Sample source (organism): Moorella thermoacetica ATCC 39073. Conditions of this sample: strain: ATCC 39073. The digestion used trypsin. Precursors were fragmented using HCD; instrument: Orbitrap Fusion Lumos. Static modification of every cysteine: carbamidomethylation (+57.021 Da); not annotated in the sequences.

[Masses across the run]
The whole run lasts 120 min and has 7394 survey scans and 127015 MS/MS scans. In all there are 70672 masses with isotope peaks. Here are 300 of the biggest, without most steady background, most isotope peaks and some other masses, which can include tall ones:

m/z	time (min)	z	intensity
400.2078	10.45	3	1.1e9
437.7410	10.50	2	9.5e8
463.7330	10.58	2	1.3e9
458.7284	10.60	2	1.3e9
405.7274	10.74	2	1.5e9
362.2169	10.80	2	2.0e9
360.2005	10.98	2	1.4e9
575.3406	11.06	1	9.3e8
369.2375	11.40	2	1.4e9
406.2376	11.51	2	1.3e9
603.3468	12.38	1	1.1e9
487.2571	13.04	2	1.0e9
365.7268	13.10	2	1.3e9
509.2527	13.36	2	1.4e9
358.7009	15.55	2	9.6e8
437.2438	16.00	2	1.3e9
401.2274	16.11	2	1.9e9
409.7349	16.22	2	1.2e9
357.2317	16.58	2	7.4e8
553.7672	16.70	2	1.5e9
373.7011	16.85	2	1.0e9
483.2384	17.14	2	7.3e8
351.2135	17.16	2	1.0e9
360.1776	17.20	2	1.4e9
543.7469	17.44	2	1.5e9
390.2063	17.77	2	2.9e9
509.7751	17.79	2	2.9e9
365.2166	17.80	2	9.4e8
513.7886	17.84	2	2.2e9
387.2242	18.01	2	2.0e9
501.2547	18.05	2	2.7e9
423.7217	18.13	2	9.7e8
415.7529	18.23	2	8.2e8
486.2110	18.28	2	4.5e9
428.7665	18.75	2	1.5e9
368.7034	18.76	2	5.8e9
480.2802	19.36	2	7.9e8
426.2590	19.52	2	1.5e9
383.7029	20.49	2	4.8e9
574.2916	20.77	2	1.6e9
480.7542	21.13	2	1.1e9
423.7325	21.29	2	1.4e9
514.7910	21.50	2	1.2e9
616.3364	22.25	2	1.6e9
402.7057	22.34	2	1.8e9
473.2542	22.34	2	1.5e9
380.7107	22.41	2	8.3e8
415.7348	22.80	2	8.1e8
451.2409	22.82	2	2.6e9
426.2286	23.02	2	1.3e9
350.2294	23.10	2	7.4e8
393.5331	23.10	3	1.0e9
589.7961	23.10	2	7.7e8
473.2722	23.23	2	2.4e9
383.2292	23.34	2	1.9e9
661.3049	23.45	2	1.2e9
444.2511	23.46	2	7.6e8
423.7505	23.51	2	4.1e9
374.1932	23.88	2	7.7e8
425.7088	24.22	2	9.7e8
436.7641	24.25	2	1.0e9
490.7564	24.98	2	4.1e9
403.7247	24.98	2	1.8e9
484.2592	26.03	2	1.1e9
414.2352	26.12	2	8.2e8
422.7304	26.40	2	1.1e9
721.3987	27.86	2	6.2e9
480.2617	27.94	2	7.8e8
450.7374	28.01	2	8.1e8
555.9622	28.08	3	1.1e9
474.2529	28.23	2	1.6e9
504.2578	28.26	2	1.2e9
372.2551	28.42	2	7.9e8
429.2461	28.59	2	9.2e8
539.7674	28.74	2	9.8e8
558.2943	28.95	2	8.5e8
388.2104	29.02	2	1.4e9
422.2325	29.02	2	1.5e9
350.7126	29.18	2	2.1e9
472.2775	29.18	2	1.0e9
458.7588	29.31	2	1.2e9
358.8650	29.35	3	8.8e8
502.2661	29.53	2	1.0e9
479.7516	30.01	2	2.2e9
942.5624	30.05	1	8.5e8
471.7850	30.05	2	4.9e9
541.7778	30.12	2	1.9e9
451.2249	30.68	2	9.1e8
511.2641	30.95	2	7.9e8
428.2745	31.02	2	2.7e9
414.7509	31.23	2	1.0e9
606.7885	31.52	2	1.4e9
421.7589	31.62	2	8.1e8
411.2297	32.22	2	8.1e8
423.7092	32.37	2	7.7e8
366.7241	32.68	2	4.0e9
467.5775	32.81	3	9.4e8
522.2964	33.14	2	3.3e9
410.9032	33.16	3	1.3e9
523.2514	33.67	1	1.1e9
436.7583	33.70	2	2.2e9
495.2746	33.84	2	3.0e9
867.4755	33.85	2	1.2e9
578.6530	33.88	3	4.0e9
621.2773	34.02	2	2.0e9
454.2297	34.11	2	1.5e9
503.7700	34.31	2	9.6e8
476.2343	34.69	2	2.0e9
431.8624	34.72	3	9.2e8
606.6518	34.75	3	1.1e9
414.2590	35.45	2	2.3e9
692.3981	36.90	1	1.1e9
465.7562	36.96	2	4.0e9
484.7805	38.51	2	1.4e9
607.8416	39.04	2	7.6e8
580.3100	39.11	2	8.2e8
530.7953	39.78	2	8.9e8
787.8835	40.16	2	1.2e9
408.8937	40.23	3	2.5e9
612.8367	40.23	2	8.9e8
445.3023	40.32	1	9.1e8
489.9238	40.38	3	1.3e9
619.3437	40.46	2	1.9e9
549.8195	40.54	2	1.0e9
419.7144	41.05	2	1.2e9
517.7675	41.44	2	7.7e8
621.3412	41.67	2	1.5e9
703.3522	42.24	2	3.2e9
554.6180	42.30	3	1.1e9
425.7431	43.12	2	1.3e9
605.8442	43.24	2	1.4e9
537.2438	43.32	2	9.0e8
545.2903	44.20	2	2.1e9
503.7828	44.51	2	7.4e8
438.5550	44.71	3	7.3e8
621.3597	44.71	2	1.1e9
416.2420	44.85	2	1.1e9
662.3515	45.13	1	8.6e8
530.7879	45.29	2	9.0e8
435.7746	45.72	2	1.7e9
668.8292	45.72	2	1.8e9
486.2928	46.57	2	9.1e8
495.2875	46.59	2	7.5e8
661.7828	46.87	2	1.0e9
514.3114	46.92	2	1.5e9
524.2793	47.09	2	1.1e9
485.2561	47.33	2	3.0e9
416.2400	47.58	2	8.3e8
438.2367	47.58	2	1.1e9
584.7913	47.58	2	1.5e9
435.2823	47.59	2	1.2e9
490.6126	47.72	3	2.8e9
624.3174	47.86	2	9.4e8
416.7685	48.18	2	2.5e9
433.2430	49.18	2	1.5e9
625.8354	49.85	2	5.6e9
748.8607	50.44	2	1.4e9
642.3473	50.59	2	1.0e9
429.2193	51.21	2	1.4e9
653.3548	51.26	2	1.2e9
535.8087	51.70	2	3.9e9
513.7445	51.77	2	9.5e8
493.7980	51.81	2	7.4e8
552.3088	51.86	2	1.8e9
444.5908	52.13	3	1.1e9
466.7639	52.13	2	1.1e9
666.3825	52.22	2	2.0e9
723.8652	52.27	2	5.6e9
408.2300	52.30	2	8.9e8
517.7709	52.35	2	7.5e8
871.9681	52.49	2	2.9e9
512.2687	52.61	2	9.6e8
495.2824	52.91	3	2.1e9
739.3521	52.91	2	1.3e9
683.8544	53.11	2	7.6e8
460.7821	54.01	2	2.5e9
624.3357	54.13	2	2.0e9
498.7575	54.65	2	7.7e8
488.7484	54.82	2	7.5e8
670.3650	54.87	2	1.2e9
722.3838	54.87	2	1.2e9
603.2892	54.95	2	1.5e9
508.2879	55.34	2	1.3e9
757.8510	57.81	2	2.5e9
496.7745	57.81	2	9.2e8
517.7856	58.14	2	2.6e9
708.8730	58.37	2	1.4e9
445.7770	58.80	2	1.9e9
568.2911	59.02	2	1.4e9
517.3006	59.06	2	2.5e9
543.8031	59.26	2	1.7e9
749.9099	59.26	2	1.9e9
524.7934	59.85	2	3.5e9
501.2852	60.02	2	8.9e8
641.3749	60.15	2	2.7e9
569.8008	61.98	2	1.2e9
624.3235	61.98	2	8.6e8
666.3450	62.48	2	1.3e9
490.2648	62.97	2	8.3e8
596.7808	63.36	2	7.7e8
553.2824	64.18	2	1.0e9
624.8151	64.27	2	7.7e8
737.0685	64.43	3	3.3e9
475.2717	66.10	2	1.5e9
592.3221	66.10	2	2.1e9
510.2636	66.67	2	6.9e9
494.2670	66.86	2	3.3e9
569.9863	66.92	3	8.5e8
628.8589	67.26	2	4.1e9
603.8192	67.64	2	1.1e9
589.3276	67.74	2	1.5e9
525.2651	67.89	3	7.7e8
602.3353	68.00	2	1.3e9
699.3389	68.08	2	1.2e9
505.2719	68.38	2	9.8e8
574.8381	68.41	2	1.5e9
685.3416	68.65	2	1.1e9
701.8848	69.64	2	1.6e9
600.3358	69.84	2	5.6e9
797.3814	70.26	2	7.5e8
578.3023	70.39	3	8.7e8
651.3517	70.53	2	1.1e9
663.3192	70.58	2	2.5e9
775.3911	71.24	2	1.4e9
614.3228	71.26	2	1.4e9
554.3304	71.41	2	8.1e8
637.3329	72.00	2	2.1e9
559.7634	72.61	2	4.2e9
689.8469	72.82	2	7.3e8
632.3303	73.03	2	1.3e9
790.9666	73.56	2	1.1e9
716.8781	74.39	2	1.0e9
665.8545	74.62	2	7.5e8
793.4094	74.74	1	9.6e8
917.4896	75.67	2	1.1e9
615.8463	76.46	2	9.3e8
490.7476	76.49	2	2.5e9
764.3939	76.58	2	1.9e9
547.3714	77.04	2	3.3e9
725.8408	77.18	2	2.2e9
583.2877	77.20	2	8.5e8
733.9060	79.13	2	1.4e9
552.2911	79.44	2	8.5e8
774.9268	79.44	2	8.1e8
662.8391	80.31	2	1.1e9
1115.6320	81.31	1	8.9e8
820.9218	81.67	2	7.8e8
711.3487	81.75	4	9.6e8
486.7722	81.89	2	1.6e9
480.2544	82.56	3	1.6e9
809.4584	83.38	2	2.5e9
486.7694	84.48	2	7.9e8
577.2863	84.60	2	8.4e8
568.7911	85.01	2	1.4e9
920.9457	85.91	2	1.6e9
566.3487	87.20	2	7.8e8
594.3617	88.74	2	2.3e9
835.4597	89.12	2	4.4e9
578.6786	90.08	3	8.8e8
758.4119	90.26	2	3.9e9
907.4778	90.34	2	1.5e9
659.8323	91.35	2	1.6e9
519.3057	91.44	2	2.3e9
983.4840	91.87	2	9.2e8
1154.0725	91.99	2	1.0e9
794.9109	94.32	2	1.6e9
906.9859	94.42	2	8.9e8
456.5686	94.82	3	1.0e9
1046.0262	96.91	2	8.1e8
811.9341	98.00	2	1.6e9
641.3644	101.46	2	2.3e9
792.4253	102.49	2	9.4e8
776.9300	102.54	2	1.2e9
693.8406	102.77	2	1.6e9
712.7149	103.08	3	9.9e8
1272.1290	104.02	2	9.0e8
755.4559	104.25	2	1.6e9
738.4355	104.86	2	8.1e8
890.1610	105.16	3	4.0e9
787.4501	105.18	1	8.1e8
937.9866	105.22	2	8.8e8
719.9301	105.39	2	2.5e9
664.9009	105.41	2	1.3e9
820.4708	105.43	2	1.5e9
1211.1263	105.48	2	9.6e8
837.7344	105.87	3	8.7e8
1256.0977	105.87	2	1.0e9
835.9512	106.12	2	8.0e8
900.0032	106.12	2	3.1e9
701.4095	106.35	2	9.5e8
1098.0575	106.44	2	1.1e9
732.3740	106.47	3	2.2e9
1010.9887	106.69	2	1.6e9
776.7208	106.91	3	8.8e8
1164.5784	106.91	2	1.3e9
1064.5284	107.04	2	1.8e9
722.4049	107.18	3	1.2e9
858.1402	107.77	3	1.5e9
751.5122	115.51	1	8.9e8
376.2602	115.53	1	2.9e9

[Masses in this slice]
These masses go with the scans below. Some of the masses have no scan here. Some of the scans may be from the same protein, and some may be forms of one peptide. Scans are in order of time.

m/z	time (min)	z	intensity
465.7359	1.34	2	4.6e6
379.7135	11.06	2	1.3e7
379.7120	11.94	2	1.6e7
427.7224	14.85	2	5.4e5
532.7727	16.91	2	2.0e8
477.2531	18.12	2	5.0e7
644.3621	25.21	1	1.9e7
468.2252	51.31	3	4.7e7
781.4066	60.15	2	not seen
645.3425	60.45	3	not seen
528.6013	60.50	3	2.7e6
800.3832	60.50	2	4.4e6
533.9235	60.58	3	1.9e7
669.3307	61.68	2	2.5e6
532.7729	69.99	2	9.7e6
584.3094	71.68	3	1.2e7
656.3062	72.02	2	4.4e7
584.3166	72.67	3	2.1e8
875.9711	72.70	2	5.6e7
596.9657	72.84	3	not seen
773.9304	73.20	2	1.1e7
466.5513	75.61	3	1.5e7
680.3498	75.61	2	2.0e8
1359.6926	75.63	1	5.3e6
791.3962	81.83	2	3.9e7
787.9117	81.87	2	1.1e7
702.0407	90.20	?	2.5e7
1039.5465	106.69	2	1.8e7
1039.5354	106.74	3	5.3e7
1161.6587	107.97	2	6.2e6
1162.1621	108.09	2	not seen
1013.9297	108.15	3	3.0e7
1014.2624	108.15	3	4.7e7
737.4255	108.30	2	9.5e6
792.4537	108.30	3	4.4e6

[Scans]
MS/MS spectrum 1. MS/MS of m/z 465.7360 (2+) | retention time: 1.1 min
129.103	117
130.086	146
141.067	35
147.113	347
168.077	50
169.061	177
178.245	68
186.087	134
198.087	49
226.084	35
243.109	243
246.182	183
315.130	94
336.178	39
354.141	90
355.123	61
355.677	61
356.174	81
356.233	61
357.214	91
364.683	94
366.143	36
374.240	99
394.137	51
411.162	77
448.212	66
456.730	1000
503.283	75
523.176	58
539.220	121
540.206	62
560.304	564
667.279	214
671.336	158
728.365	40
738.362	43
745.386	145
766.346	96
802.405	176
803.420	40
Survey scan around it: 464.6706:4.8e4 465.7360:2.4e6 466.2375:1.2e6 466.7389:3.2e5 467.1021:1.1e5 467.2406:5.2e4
Annotated peaks: y1-H2O = 129.103; y1-NH3 = 130.086; y1 = 147.113; b2-H2O = 168.077; b2-NH3 = 169.061; b2 = 186.087; b3-NH3 = 226.084; b3 = 243.109; y2 = 246.182; int. QGE = 315.130; b4-NH3 = 354.141; y3-H2O = 356.233; y3-NH3 = 357.214; y7-NH3²⁺ = 364.683; y3 = 374.240; b5-NH3 = 411.162; precursor-H2O²⁺ = 456.730; y4 = 503.283; b6-H2O = 539.220; b6-NH3 = 540.206; y5 = 560.304; b7-H2O = 667.279; y6-NH3 = 671.336; y7-NH3 = 728.365; y7 = 745.386; b8-H2O = 766.346; y8 = 802.405
Candidate: QGGQGEQVK (99%)
Source protein: Cobalamin B12-binding protein (Moth_1447, Q2RII2)

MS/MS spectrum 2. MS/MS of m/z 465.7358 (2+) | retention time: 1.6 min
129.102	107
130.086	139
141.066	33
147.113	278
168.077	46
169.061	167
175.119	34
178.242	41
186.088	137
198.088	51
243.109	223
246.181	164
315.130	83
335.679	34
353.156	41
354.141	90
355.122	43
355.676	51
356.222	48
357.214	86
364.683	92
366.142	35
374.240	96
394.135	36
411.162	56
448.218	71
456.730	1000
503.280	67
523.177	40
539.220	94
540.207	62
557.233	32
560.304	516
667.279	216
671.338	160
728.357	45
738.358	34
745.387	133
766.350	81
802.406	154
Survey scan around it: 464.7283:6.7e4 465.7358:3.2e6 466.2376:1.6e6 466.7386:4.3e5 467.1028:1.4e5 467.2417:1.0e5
Same precursor as scan 1 and at about the same time. Shared peaks include scan 1's b3, y1, y2, y3, y4, y5, y7 and y8.
Annotated peaks: y1-H2O = 129.102; y1-NH3 = 130.086; y1 = 147.113; b2-H2O = 168.077; b2-NH3 = 169.061; b2 = 186.088; b3 = 243.109; y2 = 246.181; int. QGE = 315.130; y6-H2O²⁺ = 335.679; b4-H2O = 353.156; b4-NH3 = 354.141; y3-NH3 = 357.214; y7-NH3²⁺ = 364.683; y3 = 374.240; b5-NH3 = 411.162; precursor-H2O²⁺ = 456.730; y4 = 503.280; b6-H2O = 539.220; b6-NH3 = 540.207; b6 = 557.233; y5 = 560.304; b7-H2O = 667.279; y6-NH3 = 671.338; y7-NH3 = 728.357; y7 = 745.387; b8-H2O = 766.350; y8 = 802.406
Candidate: QGGQGEQVK (99%)
Source protein: Cobalamin B12-binding protein (Moth_1447, Q2RII2)

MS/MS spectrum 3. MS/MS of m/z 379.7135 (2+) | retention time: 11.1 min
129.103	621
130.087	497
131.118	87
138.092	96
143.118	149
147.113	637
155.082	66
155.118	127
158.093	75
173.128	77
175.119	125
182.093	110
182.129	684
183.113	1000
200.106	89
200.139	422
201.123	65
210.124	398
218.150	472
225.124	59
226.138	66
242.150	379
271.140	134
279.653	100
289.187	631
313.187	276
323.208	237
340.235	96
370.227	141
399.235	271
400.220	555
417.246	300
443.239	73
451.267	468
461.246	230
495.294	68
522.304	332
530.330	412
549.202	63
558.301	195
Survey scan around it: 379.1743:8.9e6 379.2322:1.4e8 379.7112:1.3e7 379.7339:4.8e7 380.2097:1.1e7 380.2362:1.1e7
Annotated peaks: y1-NH3 = 158.093; a2 = 173.128; y1 = 175.119; b2-H2O = 183.113; b2 = 201.123; y5-NH3²⁺ = 271.140; y5²⁺ = 279.653; y4-H2O = 443.239; y4 = 461.246; y5 = 558.301
Candidate: LSPSQAR (40%)
Source protein: Cobalamin B12-binding protein (Moth_1447, Q2RII2), if the peptide is right

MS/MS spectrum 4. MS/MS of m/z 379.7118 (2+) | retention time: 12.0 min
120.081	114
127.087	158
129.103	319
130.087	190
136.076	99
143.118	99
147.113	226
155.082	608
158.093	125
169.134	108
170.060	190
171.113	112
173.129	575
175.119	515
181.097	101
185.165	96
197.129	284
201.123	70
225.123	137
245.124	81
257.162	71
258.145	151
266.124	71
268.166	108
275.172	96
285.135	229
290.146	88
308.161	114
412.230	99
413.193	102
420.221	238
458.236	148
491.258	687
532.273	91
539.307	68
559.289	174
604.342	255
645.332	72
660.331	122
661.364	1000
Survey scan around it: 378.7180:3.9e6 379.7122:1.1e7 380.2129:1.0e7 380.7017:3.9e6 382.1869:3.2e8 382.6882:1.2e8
Annotated peaks: a2 = 127.087; int. GI-CO = 143.118; b2 = 155.082; y1-NH3 = 158.093; int. GI = 171.113; y1 = 175.119; y2-NH3 = 245.124; b3 = 268.166; y4 = 420.221; y5 = 491.258; y6 = 604.342; y7 = 661.364
Candidate: PGIAGTSR (85%)

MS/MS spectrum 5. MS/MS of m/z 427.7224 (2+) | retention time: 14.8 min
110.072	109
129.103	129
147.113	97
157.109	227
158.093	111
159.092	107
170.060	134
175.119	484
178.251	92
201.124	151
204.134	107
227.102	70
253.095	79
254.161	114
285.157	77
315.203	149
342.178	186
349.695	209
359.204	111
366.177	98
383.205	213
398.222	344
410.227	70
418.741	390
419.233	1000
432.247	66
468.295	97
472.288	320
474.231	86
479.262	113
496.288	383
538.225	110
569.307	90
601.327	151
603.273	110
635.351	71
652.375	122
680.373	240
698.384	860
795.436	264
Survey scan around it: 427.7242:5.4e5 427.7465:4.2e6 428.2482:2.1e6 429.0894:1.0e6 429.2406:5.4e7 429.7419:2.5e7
Annotated peaks: imm H = 110.072; y1-H2O = 129.103; y1 = 147.113; y2 = 204.134; y5²⁺ = 285.157; y4 = 432.247; b5 = 538.225; y5 = 569.307
Candidate: GDLHDIGK (40%) / GDIHDLGK (40%) / GDIHDIGK (10%)
Leucine and isoleucine cannot be told apart here.
Source protein: Cobalamin B12-binding protein (Moth_1447, Q2RII2)
Probably co-isolated: RPELPSR, charge 2, m/z 427.75; its peaks: y1 = 175.119; b2 = 254.161; y3 = 359.204; b3 = 383.205; y4 = 472.288; b4 = 496.288; b6 = 680.373; y6 = 698.384

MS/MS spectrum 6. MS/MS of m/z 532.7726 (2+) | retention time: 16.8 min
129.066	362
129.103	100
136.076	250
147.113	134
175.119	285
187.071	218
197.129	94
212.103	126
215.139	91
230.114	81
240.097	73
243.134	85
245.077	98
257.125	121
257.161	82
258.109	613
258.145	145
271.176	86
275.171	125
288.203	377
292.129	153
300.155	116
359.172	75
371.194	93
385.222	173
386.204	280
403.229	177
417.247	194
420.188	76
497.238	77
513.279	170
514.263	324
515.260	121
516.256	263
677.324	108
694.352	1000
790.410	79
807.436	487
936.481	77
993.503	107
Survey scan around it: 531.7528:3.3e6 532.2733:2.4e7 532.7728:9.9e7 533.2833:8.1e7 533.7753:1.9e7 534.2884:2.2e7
Annotated peaks: b2 = 129.066; y1-H2O = 129.103; imm Y = 136.076; y1 = 147.113; int. GE = 187.071; int. EL-CO = 215.139; a3 = 230.114; b3-H2O = 240.097; int. EL = 243.134; int. QQ = 257.125; y2-H2O = 257.161; b3 = 258.109; y2-NH3 = 258.145; y2 = 275.171; int. YQ = 292.129; int. GEL = 300.155; b4 = 371.194; y3-H2O = 385.222; y3-NH3 = 386.204; y3 = 403.229; int. YQQ = 420.188; y4-H2O = 513.279; y4-NH3 = 514.263; y5-NH3 = 677.324; y5 = 694.352; y6-NH3 = 790.410; y6 = 807.436; y7 = 936.481; y8 = 993.503
Candidate: AGELYQQQK (99%)
Source protein: Cobalamin B12-binding protein (Moth_1447, Q2RII2)

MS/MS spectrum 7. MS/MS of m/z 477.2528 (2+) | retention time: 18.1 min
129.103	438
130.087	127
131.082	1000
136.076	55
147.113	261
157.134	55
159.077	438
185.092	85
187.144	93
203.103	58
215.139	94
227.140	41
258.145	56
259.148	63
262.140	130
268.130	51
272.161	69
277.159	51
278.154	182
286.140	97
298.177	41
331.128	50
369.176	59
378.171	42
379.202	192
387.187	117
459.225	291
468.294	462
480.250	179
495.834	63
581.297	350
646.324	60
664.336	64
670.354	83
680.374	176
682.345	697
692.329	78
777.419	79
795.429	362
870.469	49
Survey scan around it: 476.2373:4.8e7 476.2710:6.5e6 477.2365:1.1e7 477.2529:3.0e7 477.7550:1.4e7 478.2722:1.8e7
Annotated peaks: y1-H2O = 129.103; y1-NH3 = 130.087; a2 = 131.082; y1 = 147.113; b2 = 159.077; int. TT-H2O = 185.092; int. LT-CO = 187.144; int. TT = 203.103; int. LT = 215.139; b3 = 272.161; y2 = 278.154; y3 = 379.202; y4 = 480.250; y5 = 581.297; y6-H2O = 664.336; y6 = 682.345; y7-H2O = 777.419; y7 = 795.429
Candidate: SALTTTTMK (99%)
Source protein: Cobalamin B12-binding protein (Moth_1447, Q2RII2)

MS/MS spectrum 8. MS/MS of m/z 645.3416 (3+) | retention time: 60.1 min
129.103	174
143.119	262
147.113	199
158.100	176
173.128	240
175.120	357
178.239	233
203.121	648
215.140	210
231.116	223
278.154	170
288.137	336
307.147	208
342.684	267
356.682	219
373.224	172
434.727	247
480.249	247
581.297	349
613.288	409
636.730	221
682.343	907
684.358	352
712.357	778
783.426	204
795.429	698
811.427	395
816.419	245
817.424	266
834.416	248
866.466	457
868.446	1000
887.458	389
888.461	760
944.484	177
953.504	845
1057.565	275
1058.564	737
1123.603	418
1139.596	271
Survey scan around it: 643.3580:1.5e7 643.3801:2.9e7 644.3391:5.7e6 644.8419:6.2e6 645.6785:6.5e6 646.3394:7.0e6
Compared with scan 7, this peptide measures about 980.51 Da heavier. The peaks in common include scan 7's y1, y2, y4, y5, y6 and y7. Shifted by that mass: scan 7's b2 to 1139.596 (b11 here).
Annotated peaks: y1-H2O = 129.103; y1 = 147.113; int. LT = 215.140; y2 = 278.154; b5²⁺ = 307.147; b6²⁺ = 356.682; b8²⁺ = 434.727; y4 = 480.249; y5 = 581.297; b5 = 613.288; y6 = 682.343; a6 = 684.358; b6 = 712.357; a7 = 783.426; y7 = 795.429; b7 = 811.427; y8 = 866.466; b8 = 868.446; y9 = 953.504; y11 = 1123.603; b11 = 1139.596
Candidate: ACRPQVVGLSALTTTTMK (90%)
Source protein: Cobalamin B12-binding protein (Moth_1447, Q2RII2)
Probably co-isolated: MVGIAANELVDR, charge 2, m/z 644.34; its peaks: y1 = 175.120; b2 = 231.116; b3 = 288.137; y7 = 816.419; y8 = 887.458; y10 = 1057.565

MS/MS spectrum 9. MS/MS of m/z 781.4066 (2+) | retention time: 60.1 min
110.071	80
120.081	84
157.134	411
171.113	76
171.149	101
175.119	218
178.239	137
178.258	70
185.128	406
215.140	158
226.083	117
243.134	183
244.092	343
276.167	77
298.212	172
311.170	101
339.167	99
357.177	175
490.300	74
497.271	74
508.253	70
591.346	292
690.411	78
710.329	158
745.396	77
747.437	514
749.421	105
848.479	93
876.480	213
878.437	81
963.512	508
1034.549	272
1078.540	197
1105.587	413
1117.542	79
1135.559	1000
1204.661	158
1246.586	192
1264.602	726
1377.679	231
Annotated peaks: a2 = 157.134; y1 = 175.119; b2 = 185.128; int. TL = 215.140; int. LE = 243.134; y2 = 276.167; b3 = 298.212; y4 = 490.300; y5 = 591.346; y6 = 690.411; y7 = 747.437; y8 = 876.480; y9 = 963.512; y10 = 1078.540; y11-H2O = 1117.542; y11 = 1135.559; y12-H2O = 1246.586; y12 = 1264.602; y13 = 1377.679
Candidate: ALLEGDSEGVTTLTR (99%)
Source protein: Cobalamin B12-binding protein (Moth_1447, Q2RII2)
Probably co-isolated: ENIVAGEVTLTGTTR, charge 2, m/z 780.91; its peaks: b2 = 244.092; b3 = 357.177; y8 = 848.479; y10 = 1034.549; y11 = 1105.587; y12 = 1204.661

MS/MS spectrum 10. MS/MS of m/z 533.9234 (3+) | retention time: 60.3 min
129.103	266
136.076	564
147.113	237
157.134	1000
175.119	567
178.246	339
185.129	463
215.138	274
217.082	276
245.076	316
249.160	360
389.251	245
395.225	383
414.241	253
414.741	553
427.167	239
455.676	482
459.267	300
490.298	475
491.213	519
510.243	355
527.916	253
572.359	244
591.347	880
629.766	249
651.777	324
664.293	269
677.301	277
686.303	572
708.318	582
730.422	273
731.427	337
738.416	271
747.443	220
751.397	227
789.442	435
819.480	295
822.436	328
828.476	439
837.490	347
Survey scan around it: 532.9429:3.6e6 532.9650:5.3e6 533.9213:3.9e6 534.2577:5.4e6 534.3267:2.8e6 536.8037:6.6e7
Compared with scan 9, the neutral mass is about 37.95 Da heavier. Recurring here: scan 9's b2, y1, y4, y5 and y7.
Annotated peaks: a2 = 157.134; y1 = 175.119; b2 = 185.129; y3 = 389.251; y4 = 490.298; y14³⁺ = 510.243; precursor-H2O³⁺ = 527.916; y5 = 591.347; y12²⁺ = 651.777; y13²⁺ = 708.318; y7 = 747.443
Candidate: ALLEGDSEGVTTLTR with a calcium ion in place of two protons (+37.947 Da) (unlocalised) (90%)
Source protein: Cobalamin B12-binding protein (Moth_1447, Q2RII2)

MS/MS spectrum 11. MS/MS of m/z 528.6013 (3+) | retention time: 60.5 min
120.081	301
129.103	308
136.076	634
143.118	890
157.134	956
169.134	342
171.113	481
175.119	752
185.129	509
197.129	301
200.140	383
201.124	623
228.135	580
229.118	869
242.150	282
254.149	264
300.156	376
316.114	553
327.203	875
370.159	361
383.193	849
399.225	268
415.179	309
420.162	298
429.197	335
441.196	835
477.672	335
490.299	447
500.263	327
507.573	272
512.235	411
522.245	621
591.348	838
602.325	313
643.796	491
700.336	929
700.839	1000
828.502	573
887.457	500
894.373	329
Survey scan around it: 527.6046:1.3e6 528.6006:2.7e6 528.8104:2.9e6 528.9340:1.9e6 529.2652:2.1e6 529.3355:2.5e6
Annotated peaks: a2 = 157.134; y1 = 175.119; b2 = 185.129; int. LEG = 300.156; y4 = 490.299; y5 = 591.348; y12²⁺ = 643.796; y13²⁺ = 700.336; y13²⁺ M+1 = 700.839
Candidate: ALLEGDSEGVTTLTR + a sodium ion in place of a proton (+21.982 Da) (site open) (40%)
Source protein: Cobalamin B12-binding protein (Moth_1447, Q2RII2), if the peptide is right

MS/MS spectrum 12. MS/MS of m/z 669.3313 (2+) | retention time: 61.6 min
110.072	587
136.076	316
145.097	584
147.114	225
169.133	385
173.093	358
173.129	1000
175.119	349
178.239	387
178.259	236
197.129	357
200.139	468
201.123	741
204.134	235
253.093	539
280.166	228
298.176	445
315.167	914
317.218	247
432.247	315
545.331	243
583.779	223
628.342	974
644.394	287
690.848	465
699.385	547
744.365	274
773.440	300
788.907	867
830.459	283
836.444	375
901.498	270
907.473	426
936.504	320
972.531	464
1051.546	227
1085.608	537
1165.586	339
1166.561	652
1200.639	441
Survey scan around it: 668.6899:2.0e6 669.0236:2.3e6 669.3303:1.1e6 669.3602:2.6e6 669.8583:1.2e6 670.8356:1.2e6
Annotated peaks: imm Y = 136.076; a2 = 145.097; y1 = 147.114; b2 = 173.093; y2 = 204.134; y3 = 317.218; y4 = 432.247; y5 = 545.331; y6 = 644.394; y7 = 773.440; y8 = 936.504; y9 = 1051.546; y10 = 1165.586
Candidate: TANDYEVIDLGK (99%)
Source protein: Cobalamin B12-binding protein (Moth_1447, Q2RII2)

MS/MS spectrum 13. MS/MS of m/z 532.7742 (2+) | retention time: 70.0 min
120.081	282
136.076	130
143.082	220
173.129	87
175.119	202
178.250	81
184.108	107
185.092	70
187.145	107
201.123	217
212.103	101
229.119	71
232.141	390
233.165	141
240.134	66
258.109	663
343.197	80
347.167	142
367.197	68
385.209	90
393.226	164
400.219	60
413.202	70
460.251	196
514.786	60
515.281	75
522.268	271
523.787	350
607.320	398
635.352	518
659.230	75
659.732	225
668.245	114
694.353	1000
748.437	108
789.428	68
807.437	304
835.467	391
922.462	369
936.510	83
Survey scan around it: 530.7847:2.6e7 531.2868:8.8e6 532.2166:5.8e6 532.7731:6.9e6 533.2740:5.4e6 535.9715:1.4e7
The same precursor as scan 6, but 53 min later. Recurring here: that scan's b3, y5 and y6.
Annotated peaks: imm Y = 136.076; b3 = 258.109; y5 = 694.353; y6 = 807.437
Candidate: AGELYQQQK (80%)
Source protein: Cobalamin B12-binding protein (Moth_1447, Q2RII2), if the peptide is right
Probably co-isolated: QTSILEAFR, charge 2, m/z 532.79; its peaks: y1 = 175.119; y3 = 393.226; y4 = 522.268; y5 = 635.352; y6 = 748.437; y7 = 835.467; y8 = 936.510

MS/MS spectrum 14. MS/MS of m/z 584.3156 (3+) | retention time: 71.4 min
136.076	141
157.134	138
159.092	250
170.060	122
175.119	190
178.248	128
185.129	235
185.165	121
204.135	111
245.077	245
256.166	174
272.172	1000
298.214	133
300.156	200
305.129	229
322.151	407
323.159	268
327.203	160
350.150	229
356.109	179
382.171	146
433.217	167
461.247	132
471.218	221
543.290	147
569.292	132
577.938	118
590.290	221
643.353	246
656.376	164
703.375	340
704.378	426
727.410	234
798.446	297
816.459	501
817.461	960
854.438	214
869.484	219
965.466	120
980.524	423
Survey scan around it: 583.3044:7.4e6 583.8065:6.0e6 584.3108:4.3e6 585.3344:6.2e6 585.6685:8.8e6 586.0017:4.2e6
Annotated peaks: y2 = 204.135; b3 = 300.156; y8 = 854.438; y9-NH3 = 965.466
Candidate: GEIVLGTVQGDLHDIGK (60%)
Source protein: Cobalamin B12-binding protein (Moth_1447, Q2RII2), if the peptide is right
Probably co-isolated: LALAAALVGDPR, charge 2, m/z 583.85; its peaks: y1 = 175.119; b2 = 185.129; y2 = 272.172; b3 = 298.214; y5 = 543.290; y6 = 656.376; y7 = 727.410; y8 = 798.446; y9 = 869.484

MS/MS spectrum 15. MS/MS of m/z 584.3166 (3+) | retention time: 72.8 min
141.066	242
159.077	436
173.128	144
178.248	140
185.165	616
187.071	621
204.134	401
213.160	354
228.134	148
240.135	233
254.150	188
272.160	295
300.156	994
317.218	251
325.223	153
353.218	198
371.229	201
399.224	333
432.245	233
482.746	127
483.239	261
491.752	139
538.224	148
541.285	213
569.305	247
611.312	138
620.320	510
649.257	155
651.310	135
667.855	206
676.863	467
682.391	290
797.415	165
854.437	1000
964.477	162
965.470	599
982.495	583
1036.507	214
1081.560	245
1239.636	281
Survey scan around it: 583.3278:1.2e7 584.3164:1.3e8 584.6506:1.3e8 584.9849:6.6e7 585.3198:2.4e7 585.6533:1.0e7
Annotated peaks: a2 = 159.077; int. IV-CO = 185.165; b2 = 187.071; y2 = 204.134; int. IV = 213.160; int. VQ = 228.134; a3 = 272.160; b3 = 300.156; y3 = 317.218; a4 = 371.229; b4 = 399.224; y4 = 432.245; y9-H2O²⁺ = 482.746; y9-NH3²⁺ = 483.239; y9²⁺ = 491.752; y10²⁺ = 541.285; y5 = 569.305; y12-H2O²⁺ = 611.312; y12²⁺ = 620.320; y13-H2O²⁺ = 667.855; y13²⁺ = 676.863; y6 = 682.391; y7 = 797.415; y8 = 854.437; y9-H2O = 964.477; y9-NH3 = 965.470; y9 = 982.495; y10 = 1081.560; y12 = 1239.636
Candidate: GEIVLGTVQGDLHDIGK (99%)
Source protein: Cobalamin B12-binding protein (Moth_1447, Q2RII2)

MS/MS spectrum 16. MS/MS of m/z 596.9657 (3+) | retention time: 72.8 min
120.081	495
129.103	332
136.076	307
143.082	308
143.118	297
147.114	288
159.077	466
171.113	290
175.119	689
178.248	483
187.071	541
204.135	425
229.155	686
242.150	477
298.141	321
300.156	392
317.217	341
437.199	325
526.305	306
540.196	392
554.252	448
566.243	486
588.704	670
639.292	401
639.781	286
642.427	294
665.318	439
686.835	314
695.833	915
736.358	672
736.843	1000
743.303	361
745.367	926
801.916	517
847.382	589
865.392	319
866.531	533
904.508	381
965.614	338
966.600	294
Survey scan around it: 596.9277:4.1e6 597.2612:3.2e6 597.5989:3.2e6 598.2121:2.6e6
Annotated peaks: y1-H2O = 129.103; y1 = 147.114; a2 = 159.077; b2 = 187.071; y2 = 204.135; b3 = 300.156; y3 = 317.217; y12²⁺ = 639.292; y13-H2O²⁺ = 686.835; y13²⁺ = 695.833; y14-H2O²⁺ = 736.358; b14²⁺ = 736.843; y14²⁺ = 745.367; y15²⁺ = 801.916
Candidate: GEIVLGTVQGDLHDIGK, carrying a calcium ion in place of two protons (+37.947 Da) at an undetermined site (40%)
Source protein: Cobalamin B12-binding protein (Moth_1447, Q2RII2), if the peptide is right

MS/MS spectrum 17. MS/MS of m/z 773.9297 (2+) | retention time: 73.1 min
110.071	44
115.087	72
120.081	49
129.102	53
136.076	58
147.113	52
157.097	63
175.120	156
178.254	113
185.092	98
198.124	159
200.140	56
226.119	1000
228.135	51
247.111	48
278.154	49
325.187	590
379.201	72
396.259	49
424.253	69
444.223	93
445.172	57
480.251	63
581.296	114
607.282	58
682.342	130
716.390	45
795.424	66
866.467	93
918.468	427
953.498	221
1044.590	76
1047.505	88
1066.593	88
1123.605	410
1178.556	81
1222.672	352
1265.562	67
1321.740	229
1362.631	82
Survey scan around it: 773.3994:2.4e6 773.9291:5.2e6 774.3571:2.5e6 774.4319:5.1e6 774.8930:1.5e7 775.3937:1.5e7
Compared with scan 8, this peptide measures about 387.16 Da lighter. The peaks in common include scan 8's y2, y4, y5, y6, y7, y8, y9 and y11.
Annotated peaks: y1-H2O = 129.102; y1 = 147.113; int. VG = 157.097; a2 = 198.124; int. QV-CO = 200.140; b2 = 226.119; int. QV = 228.135; y2 = 278.154; b3 = 325.187; y3 = 379.201; a4 = 396.259; b4 = 424.253; y4 = 480.251; y5 = 581.296; y6 = 682.342; y7 = 795.424; y8 = 866.467; y9 = 953.498; y11 = 1123.605; y12 = 1222.672; y13 = 1321.740
Candidate: PQVVGLSALTTTTMK (99%)
Source protein: Cobalamin B12-binding protein (Moth_1447, Q2RII2)

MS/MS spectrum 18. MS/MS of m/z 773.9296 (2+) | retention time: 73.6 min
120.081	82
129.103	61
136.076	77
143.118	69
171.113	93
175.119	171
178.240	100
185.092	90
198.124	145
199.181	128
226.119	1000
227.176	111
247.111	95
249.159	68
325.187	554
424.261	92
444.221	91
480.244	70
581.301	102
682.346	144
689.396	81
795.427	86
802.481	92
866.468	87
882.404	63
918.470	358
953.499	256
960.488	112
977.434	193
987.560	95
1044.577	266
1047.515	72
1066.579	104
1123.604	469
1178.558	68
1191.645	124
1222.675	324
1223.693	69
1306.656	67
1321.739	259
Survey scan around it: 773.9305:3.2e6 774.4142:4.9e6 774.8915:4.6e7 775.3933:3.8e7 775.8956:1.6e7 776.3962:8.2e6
The same precursor as scan 17 and at about the same time. Recurring here: that scan's y5, y6, y7, y8, y9, y11, y12 and y13.
Annotated peaks: y1-H2O = 129.103; int. GL-CO = 143.118; int. GL = 171.113; a2 = 198.124; b2 = 226.119; b3 = 325.187; b4 = 424.261; y4 = 480.244; y5 = 581.301; y6 = 682.346; y7 = 795.427; y8 = 866.468; y9 = 953.499; y10 = 1066.579; y11 = 1123.604; y12 = 1222.675; y13 = 1321.739
Candidate: PQVVGLSALTTTTMK (99%)
Source protein: Cobalamin B12-binding protein (Moth_1447, Q2RII2)

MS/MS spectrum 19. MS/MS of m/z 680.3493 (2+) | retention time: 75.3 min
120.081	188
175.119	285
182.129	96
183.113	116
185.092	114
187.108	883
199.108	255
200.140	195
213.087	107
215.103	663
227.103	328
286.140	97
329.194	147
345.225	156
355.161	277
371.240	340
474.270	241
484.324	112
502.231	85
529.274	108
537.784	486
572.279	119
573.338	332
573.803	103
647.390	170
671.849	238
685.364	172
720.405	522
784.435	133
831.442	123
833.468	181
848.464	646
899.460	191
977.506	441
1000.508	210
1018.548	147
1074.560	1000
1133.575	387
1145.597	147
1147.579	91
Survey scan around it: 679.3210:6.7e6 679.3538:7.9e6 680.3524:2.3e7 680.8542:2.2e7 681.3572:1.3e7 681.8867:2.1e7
Annotated peaks: imm F = 120.081; y1 = 175.119; a2 = 187.108; int. PE-CO = 199.108; b2 = 215.103; int. PE = 227.103; b3 = 286.140; y3 = 345.225; int. PEQ = 355.161; y4 = 474.270; int. PEQF = 502.231; y9-NH3²⁺ = 529.274; y9²⁺ = 537.784; y5 = 573.338; y6 = 720.405; y7-NH3 = 831.442; y7 = 848.464; y8 = 977.506; y9 = 1074.560; y10 = 1145.597
Candidate: DVAPEQFVEAVR (99%)
Source protein: Cobalamin B12-binding protein (Moth_1447, Q2RII2)
Probably co-isolated: DPFTDVINEPGR, charge 2, m/z 680.33; its peaks: b2 = 213.087; y3 = 329.194; y5 = 572.279; y6 = 685.364; y7 = 784.435; y8 = 899.460; y9 = 1000.508; y10 = 1147.579

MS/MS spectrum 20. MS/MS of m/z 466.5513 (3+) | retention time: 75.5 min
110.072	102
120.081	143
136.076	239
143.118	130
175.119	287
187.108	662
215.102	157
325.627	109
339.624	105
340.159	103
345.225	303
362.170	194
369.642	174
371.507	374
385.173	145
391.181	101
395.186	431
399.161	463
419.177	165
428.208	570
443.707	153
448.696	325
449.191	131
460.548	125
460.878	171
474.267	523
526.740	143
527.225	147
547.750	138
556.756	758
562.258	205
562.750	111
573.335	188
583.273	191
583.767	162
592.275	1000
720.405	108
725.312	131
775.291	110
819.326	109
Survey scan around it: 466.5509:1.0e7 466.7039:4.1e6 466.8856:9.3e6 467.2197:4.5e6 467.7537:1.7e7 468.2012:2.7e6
Compared with scan 19, this peptide measures about 37.95 Da heavier. The peaks in common include that scan's b2, y1, y3, y4, y5 and y6. Moved by the same mass, divided by the ion's charge: scan 19's y9²⁺ to 556.756.
Annotated peaks: imm F = 120.081; y1 = 175.119; a2 = 187.108; b2 = 215.102; y3 = 345.225; y9³⁺ = 371.507; y10³⁺ = 395.186; y11³⁺ = 428.208; precursor-H2O³⁺ = 460.548; precursor-NH3³⁺ = 460.878; y4 = 474.267; y9-H2O²⁺ = 547.750; y9²⁺ = 556.756; y5 = 573.335; y10-H2O²⁺ = 583.273; y10-NH3²⁺ = 583.767; y10²⁺ = 592.275; y6 = 720.405
Candidate: DVAPEQFVEAVR with a calcium ion in place of two protons (+37.947 Da); the site is not settled (90%)
Source protein: Cobalamin B12-binding protein (Moth_1447, Q2RII2)

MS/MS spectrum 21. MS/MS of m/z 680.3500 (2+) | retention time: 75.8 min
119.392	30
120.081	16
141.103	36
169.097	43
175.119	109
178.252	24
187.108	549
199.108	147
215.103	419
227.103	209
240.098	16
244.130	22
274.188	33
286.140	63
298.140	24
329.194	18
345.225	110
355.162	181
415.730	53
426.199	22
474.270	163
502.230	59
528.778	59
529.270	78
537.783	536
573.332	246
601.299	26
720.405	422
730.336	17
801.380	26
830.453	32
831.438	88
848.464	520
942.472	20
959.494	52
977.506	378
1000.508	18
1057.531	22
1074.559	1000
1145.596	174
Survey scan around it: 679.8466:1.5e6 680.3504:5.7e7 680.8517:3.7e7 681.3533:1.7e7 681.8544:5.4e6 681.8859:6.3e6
Same precursor as scan 19 and at about the same time. Shared peaks include that scan's y4, y5, y6, y7, y8, y9, y9²⁺ and y10.
Annotated peaks: imm F = 120.081; int. AP-CO = 141.103; int. AP = 169.097; y1 = 175.119; a2 = 187.108; int. PE-CO = 199.108; b2 = 215.103; int. PE = 227.103; y2 = 274.188; b3 = 286.140; int. APE = 298.140; y3 = 345.225; int. PEQ = 355.162; y7-H2O²⁺ = 415.730; int. APEQ = 426.199; y4 = 474.270; int. PEQF = 502.230; y9-H2O²⁺ = 528.778; y9-NH3²⁺ = 529.270; y9²⁺ = 537.783; y5 = 573.332; int. PEQFV = 601.299; y6 = 720.405; y7-H2O = 830.453; y7-NH3 = 831.438; y7 = 848.464; y8-H2O = 959.494; y8 = 977.506; y9-NH3 = 1057.531; y9 = 1074.559; y10 = 1145.596
Candidate: DVAPEQFVEAVR (99%)
Source protein: Cobalamin B12-binding protein (Moth_1447, Q2RII2)

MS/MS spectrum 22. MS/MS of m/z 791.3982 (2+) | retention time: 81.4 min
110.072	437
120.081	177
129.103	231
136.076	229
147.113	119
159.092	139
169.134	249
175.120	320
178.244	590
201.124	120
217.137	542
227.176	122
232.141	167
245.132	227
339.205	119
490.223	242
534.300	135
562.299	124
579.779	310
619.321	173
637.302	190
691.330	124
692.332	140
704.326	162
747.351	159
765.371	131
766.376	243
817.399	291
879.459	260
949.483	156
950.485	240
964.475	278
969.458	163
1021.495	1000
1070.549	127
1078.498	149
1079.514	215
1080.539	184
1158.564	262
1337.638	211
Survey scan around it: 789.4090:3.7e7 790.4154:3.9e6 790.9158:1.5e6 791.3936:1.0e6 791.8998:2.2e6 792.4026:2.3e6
Annotated peaks: y1-H2O = 129.103; imm Y = 136.076; y1 = 147.113; a2 = 217.137; b2 = 245.132; y12 = 1337.638
Candidate: MLTANDYEVIDLGK (20%) / GAAVVYAALFEEEGR (5%)
The fragments do not clearly separate these candidates.
Source protein: Cobalamin B12-binding protein (Moth_1447, Q2RII2), if the peptide is right

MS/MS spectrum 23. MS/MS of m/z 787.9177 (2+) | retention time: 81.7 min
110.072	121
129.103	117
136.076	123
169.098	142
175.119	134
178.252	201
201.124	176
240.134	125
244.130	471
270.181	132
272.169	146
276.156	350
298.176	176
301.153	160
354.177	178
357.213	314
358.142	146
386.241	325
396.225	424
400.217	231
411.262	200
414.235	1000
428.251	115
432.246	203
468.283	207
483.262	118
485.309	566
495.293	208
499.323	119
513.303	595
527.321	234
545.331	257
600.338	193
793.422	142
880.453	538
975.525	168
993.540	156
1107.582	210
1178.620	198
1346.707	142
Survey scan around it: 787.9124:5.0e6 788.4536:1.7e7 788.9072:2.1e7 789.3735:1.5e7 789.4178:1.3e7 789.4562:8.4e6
Annotated peaks: y1 = 175.119; a2 = 201.124; int. PAA = 240.134; a3 = 298.176; int. PAAN = 354.177; y7 = 793.422; y8 = 880.453; y9-H2O = 975.525; y9 = 993.540; y10 = 1107.582; y11 = 1178.620; y13 = 1346.707
Candidate: EVPAANISAFVETAR (90%)
Source protein: Cobalamin B12-binding protein (Moth_1447, Q2RII2)

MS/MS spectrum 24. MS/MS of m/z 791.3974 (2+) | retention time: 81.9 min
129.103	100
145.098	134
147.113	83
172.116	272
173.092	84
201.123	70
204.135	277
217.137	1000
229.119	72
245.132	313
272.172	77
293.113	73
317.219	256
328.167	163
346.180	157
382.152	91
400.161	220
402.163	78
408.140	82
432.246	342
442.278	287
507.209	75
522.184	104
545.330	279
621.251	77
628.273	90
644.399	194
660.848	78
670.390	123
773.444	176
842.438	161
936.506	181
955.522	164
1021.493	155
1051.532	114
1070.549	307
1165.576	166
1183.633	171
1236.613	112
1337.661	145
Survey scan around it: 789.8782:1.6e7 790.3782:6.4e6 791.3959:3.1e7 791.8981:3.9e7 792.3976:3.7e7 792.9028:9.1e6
Against scan 12, this peptide measures about 244.13 Da heavier. The peaks in common include scan 12's y3, y4, y5, y6, y7, y8, y9 and y10.
Annotated peaks: y1-H2O = 129.103; int. TA-CO = 145.098; y1 = 147.113; int. TA = 173.092; int. EV-CO = 201.123; y2 = 204.135; a2 = 217.137; int. EV = 229.119; b2 = 245.132; int. YE = 293.113; y3 = 317.219; b3-H2O = 328.167; b3 = 346.180; int. TAND = 402.163; int. DYE = 408.140; y4 = 432.246; int. DYEV = 507.209; int. NDYE = 522.184; y5 = 545.330; b6-H2O = 628.273; y6 = 644.399; y7 = 773.444; y8 = 936.506; y9 = 1051.532; y10 = 1165.576; y11 = 1236.613; y12 = 1337.661
Candidate: MLTANDYEVIDLGK (99%)
Source protein: Cobalamin B12-binding protein (Moth_1447, Q2RII2)

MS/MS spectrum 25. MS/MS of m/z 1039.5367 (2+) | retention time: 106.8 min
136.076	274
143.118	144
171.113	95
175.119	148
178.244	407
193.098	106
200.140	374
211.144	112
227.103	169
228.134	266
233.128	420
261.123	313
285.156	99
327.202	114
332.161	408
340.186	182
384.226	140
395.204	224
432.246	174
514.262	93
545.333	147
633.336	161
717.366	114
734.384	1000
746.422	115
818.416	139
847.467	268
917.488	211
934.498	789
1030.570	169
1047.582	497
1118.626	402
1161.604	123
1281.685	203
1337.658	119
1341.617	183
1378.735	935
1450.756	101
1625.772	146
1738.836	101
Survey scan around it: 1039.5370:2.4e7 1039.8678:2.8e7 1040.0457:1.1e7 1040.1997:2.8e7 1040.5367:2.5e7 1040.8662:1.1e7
Relative to scan 24, the neutral mass is about 496.28 Da heavier. Shared peaks include that scan's y4, y5 and y12.
Annotated peaks: imm Y = 136.076; a2 = 200.140; b2 = 228.134; b3 = 327.202; b4 = 384.226; y4 = 432.246; y5 = 545.333; y13-NH3²⁺ = 717.366; y12 = 1337.658; y13 = 1450.756
Candidate: NLVGLMLTANDYEVIDLGK (75%)
Source protein: Cobalamin B12-binding protein (Moth_1447, Q2RII2), if the peptide is right

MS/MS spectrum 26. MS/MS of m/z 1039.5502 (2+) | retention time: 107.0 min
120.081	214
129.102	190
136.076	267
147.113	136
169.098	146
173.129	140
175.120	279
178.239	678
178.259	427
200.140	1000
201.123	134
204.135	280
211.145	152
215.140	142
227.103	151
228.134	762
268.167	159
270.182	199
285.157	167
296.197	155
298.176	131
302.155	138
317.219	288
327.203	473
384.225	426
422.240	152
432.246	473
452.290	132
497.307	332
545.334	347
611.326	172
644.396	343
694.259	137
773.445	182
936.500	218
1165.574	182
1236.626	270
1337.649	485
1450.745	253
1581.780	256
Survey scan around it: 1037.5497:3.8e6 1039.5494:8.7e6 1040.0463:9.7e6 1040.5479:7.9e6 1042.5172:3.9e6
Against scan 24, the neutral mass is about 496.31 Da heavier. Shared peaks include that scan's y4, y5, y6, y7, y8, y10, y11 and y12.
Annotated peaks: y1-H2O = 129.102; imm Y = 136.076; y1 = 147.113; a2 = 200.140; y2 = 204.135; int. LT = 215.140; b2 = 228.134; int. LVG = 270.182; int. GLM = 302.155; y3 = 317.219; b3 = 327.203; b4 = 384.225; y4 = 432.246; b5 = 497.307; y5 = 545.334; b6-NH3 = 611.326; y6 = 644.396; y7 = 773.445; y8 = 936.500; y10 = 1165.574; y11 = 1236.626; y12 = 1337.649; y13 = 1450.745; y14 = 1581.780
Candidate: NLVGLMLTANDYEVIDLGK (99%)
Source protein: Cobalamin B12-binding protein (Moth_1447, Q2RII2)

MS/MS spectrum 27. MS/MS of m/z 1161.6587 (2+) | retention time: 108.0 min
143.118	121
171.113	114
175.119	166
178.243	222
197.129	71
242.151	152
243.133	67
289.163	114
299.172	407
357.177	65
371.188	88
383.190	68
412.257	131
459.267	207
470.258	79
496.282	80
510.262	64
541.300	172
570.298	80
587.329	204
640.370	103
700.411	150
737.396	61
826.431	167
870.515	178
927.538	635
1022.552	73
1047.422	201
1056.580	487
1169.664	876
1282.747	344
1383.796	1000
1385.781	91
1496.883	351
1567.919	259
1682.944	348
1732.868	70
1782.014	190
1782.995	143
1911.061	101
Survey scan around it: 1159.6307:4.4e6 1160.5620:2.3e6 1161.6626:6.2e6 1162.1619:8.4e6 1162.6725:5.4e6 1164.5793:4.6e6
Annotated peaks: a2 = 143.118; b2 = 171.113; y1 = 175.119; int. LQ = 242.151; int. LE = 243.133; y2 = 289.163; b3 = 299.172; int. LEGG = 357.177; b4 = 412.257; y4 = 459.267; int. QLEV = 470.258; b5 = 541.300; y5-NH3 = 570.298; y5 = 587.329; b6 = 640.370; y6 = 700.411; b8 = 826.431; y8 = 870.515; y9 = 927.538; b10-H2O = 1022.552; y10 = 1056.580; y11 = 1169.664; y12 = 1282.747; y13 = 1383.796; y14 = 1496.883; y15 = 1567.919; y16 = 1682.944; y17 = 1782.014; y18 = 1911.061
Candidate: GLQLEVDAITILEGGLIQGINR (99%)
Source protein: Cobalamin B12-binding protein (Moth_1447, Q2RII2)

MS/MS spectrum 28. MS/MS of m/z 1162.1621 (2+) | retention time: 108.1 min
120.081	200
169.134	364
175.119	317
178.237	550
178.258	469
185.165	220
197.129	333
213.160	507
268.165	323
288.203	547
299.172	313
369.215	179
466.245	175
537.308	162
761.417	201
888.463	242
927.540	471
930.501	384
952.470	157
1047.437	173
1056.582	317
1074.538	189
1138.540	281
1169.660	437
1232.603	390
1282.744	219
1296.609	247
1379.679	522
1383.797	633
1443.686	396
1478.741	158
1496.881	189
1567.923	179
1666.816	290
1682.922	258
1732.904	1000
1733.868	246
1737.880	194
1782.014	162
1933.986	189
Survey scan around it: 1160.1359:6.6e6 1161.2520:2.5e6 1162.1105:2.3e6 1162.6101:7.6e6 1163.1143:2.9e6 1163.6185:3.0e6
Annotated peaks: y1 = 175.119; b3 = 299.172; y9 = 927.540; y10 = 1056.582; y11 = 1169.660; y12 = 1282.744; y13 = 1383.797; y14 = 1496.881; y15 = 1567.923; y17 = 1782.014
Candidate: GLQLEVDAITILEGGLIQGINR as its M+1 isotope (99%)
Source protein: Cobalamin B12-binding protein (Moth_1447, Q2RII2)

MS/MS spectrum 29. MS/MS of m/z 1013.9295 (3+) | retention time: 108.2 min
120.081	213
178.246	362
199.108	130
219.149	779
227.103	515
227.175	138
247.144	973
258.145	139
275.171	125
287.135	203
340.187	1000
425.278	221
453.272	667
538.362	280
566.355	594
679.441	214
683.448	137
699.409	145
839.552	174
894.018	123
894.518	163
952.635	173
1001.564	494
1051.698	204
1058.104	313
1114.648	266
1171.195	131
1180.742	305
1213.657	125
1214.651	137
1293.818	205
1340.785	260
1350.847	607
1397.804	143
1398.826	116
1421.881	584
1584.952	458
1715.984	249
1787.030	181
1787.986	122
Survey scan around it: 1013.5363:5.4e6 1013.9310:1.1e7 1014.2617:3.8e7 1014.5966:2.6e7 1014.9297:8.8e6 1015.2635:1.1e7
Annotated peaks: imm F = 120.081; int. PE-CO = 199.108; a2 = 219.149; int. PE = 227.103; int. LL = 227.175; b2 = 247.144; y2-NH3 = 258.145; y2 = 275.171; int. SQA = 287.135; int. IPE = 340.187; int. IPEL = 453.272; int. PELLL = 566.355; int. PELLLI = 679.441; y6 = 683.448; b6 = 699.409; y7 = 839.552; y16²⁺ = 894.018; y16²⁺ M+1 = 894.518; y8 = 952.635; y18²⁺ = 1001.564; y9 = 1051.698; y19²⁺ = 1058.104; y20²⁺ = 1114.648; y21²⁺ = 1171.195; y10 = 1180.742; y11 = 1293.818; y24²⁺ = 1340.785; y12 = 1350.847; y13 = 1421.881; y14 = 1584.952; y15 = 1715.984; y16 = 1787.030
Candidate: VFIPELLLISQAMYAGLEVIRPVLVQK (99%)
Source protein: Cobalamin B12-binding protein (Moth_1447, Q2RII2)

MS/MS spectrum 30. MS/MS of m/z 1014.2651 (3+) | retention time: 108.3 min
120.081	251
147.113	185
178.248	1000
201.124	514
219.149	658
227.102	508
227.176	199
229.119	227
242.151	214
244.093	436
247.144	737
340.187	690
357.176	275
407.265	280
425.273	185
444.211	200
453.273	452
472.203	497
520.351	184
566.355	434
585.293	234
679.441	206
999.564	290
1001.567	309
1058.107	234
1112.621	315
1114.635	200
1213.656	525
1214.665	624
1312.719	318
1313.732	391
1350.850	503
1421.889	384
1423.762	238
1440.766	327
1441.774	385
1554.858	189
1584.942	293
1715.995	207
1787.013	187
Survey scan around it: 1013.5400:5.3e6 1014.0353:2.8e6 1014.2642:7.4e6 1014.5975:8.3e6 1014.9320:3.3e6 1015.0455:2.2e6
Annotated peaks: imm F = 120.081; y1 = 147.113; a2 = 219.149; int. AGL = 242.151; b2 = 247.144; int. IPE = 340.187; int. IPEL = 453.273; int. PELLL = 566.355; int. PELLLI = 679.441; y18²⁺ = 1001.567; y19²⁺ = 1058.107; y20²⁺ = 1114.635; y12 = 1350.850; y13 = 1421.889; y14 = 1584.942; y15 = 1715.995; y16 = 1787.013
Candidate: VFIPELLLISQAMYAGLEVIRPVLVQK as its M+1 isotope (90%)
Source protein: Cobalamin B12-binding protein (Moth_1447, Q2RII2)

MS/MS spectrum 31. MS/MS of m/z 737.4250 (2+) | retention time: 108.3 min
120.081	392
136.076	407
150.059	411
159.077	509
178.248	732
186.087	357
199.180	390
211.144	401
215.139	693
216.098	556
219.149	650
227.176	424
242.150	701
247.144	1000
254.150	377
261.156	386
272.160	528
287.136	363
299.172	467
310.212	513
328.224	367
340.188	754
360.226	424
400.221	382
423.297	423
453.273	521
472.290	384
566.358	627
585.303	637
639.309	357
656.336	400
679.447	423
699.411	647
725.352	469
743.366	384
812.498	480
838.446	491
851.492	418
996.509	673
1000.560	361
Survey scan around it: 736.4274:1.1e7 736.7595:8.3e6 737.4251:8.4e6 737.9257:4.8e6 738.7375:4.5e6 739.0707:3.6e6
Compared with scan 29, the neutral mass is about 1565.93 Da lighter. Shared peaks include scan 29's b2 and b6. Shifted by that mass: that scan's y15 to 150.059 (y1 here).
Annotated peaks: imm F = 120.081; y1 = 150.059; a2 = 219.149; b2 = 247.144; int. SQA = 287.136; int. IPE = 340.188; b3 = 360.226; int. ISQA = 400.221; int. IPEL = 453.273; int. PELLL = 566.358; b6 = 699.411; b7 = 812.498
Candidate: VFIPELLLISQAM (70%)
Source protein: Cobalamin B12-binding protein (Moth_1447, Q2RII2), if the peptide is right

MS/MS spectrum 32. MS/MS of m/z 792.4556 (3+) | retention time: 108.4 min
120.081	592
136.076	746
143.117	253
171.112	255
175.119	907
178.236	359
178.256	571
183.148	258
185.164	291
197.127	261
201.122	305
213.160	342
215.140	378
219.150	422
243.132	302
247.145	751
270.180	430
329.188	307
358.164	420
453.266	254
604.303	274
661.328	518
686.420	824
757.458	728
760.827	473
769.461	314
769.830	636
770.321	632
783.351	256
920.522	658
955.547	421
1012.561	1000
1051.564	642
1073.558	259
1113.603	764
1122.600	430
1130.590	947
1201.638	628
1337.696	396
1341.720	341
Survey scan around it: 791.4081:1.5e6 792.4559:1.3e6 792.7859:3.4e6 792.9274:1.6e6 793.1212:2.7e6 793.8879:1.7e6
Compared with scan 29, the neutral mass is about 664.42 Da lighter. Shared peaks include that scan's b2. Moved by the same mass: scan 29's y12 to 686.420 (y6 here), y13 to 757.458 (y7 here), y14 to 920.522 (y8 here), y15 to 1051.564 (y9 here), y16 to 1122.600 (y10 here).
Annotated peaks: imm F = 120.081; imm Y = 136.076; y1 = 175.119; a2 = 219.150; b2 = 247.145; y6 = 686.420; y7 = 757.458; y8 = 920.522; y9 = 1051.564; y10 = 1122.600; y12 = 1337.696
Candidate: VFIPELLLISQAMYAGLEVIR (90%)
Source protein: Cobalamin B12-binding protein (Moth_1447, Q2RII2)

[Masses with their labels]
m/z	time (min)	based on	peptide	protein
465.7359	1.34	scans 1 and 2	QGGQGEQVK	Cobalamin B12-binding protein (Q2RII2)
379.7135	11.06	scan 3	LSPSQAR (only a guess)	Cobalamin B12-binding protein (Q2RII2), if the peptide is right
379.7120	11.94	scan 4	PGIAGTSR	-
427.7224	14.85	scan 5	GDLHDIGK (I or L uncertain)	Cobalamin B12-binding protein (Q2RII2)
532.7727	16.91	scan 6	AGELYQQQK	Cobalamin B12-binding protein (Q2RII2)
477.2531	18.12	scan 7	SALTTTTMK	Cobalamin B12-binding protein (Q2RII2)
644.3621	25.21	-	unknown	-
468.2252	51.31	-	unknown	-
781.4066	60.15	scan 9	ALLEGDSEGVTTLTR	Cobalamin B12-binding protein (Q2RII2)
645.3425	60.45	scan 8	ACRPQVVGLSALTTTTMK	Cobalamin B12-binding protein (Q2RII2)
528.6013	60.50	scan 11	ALLEGDSEGVTTLTR + a sodium ion in place of a proton (+21.982 Da) (site open) (only a guess)	Cobalamin B12-binding protein (Q2RII2), if the peptide is right
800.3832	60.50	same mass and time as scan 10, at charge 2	ALLEGDSEGVTTLTR, carrying a calcium ion in place of two protons (+37.947 Da) at an undetermined site	Cobalamin B12-binding protein (Q2RII2)
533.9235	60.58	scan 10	ALLEGDSEGVTTLTR with a calcium ion in place of two protons (+37.947 Da) (unlocalised)	Cobalamin B12-binding protein (Q2RII2)
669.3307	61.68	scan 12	TANDYEVIDLGK	Cobalamin B12-binding protein (Q2RII2)
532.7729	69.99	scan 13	AGELYQQQK (uncertain)	Cobalamin B12-binding protein (Q2RII2), if the peptide is right
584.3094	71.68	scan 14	GEIVLGTVQGDLHDIGK (uncertain)	Cobalamin B12-binding protein (Q2RII2), if the peptide is right
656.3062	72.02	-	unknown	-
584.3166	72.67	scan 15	GEIVLGTVQGDLHDIGK	Cobalamin B12-binding protein (Q2RII2)
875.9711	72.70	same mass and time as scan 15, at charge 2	GEIVLGTVQGDLHDIGK	Cobalamin B12-binding protein (Q2RII2)
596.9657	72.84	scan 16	GEIVLGTVQGDLHDIGK with a calcium ion in place of two protons (+37.947 Da) (unlocalised) (only a guess)	Cobalamin B12-binding protein (Q2RII2), if the peptide is right
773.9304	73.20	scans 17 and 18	PQVVGLSALTTTTMK	Cobalamin B12-binding protein (Q2RII2)
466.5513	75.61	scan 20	DVAPEQFVEAVR with a calcium ion in place of two protons (+37.947 Da) (unlocalised)	Cobalamin B12-binding protein (Q2RII2)
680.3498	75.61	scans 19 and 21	DVAPEQFVEAVR	Cobalamin B12-binding protein (Q2RII2)
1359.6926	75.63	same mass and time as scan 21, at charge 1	DVAPEQFVEAVR	Cobalamin B12-binding protein (Q2RII2)
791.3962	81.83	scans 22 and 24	MLTANDYEVIDLGK	Cobalamin B12-binding protein (Q2RII2)
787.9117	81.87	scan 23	EVPAANISAFVETAR	Cobalamin B12-binding protein (Q2RII2)
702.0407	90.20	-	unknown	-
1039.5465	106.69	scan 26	NLVGLMLTANDYEVIDLGK	Cobalamin B12-binding protein (Q2RII2)
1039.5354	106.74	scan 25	NLVGLMLTANDYEVIDLGK (uncertain)	Cobalamin B12-binding protein (Q2RII2), if the peptide is right
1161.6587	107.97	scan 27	GLQLEVDAITILEGGLIQGINR	Cobalamin B12-binding protein (Q2RII2)
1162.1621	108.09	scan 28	GLQLEVDAITILEGGLIQGINR as its M+1 isotope	Cobalamin B12-binding protein (Q2RII2)
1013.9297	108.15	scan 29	VFIPELLLISQAMYAGLEVIRPVLVQK	Cobalamin B12-binding protein (Q2RII2)
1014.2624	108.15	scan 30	VFIPELLLISQAMYAGLEVIRPVLVQK as its M+1 isotope	Cobalamin B12-binding protein (Q2RII2)
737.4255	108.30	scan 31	VFIPELLLISQAM (uncertain)	Cobalamin B12-binding protein (Q2RII2), if the peptide is right
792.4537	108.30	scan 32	VFIPELLLISQAMYAGLEVIR	Cobalamin B12-binding protein (Q2RII2)

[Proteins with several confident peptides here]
- Scans 1, 2, 5, 6, 7, 8, 9, 10, 12, 15, 17, 18, 19, 20, 21, 23, 24, 26, 27, 28, 29, 30 and 32: 16 peptides of Cobalamin B12-binding protein (Moth_1447, Q2RII2). These scans cover residues 308-322, 341-355, 357-414, 420-485 and 496-504 of its 556 residues. Scans 3, 11, 13, 14, 16, 22, 25 and 31 may belong here too.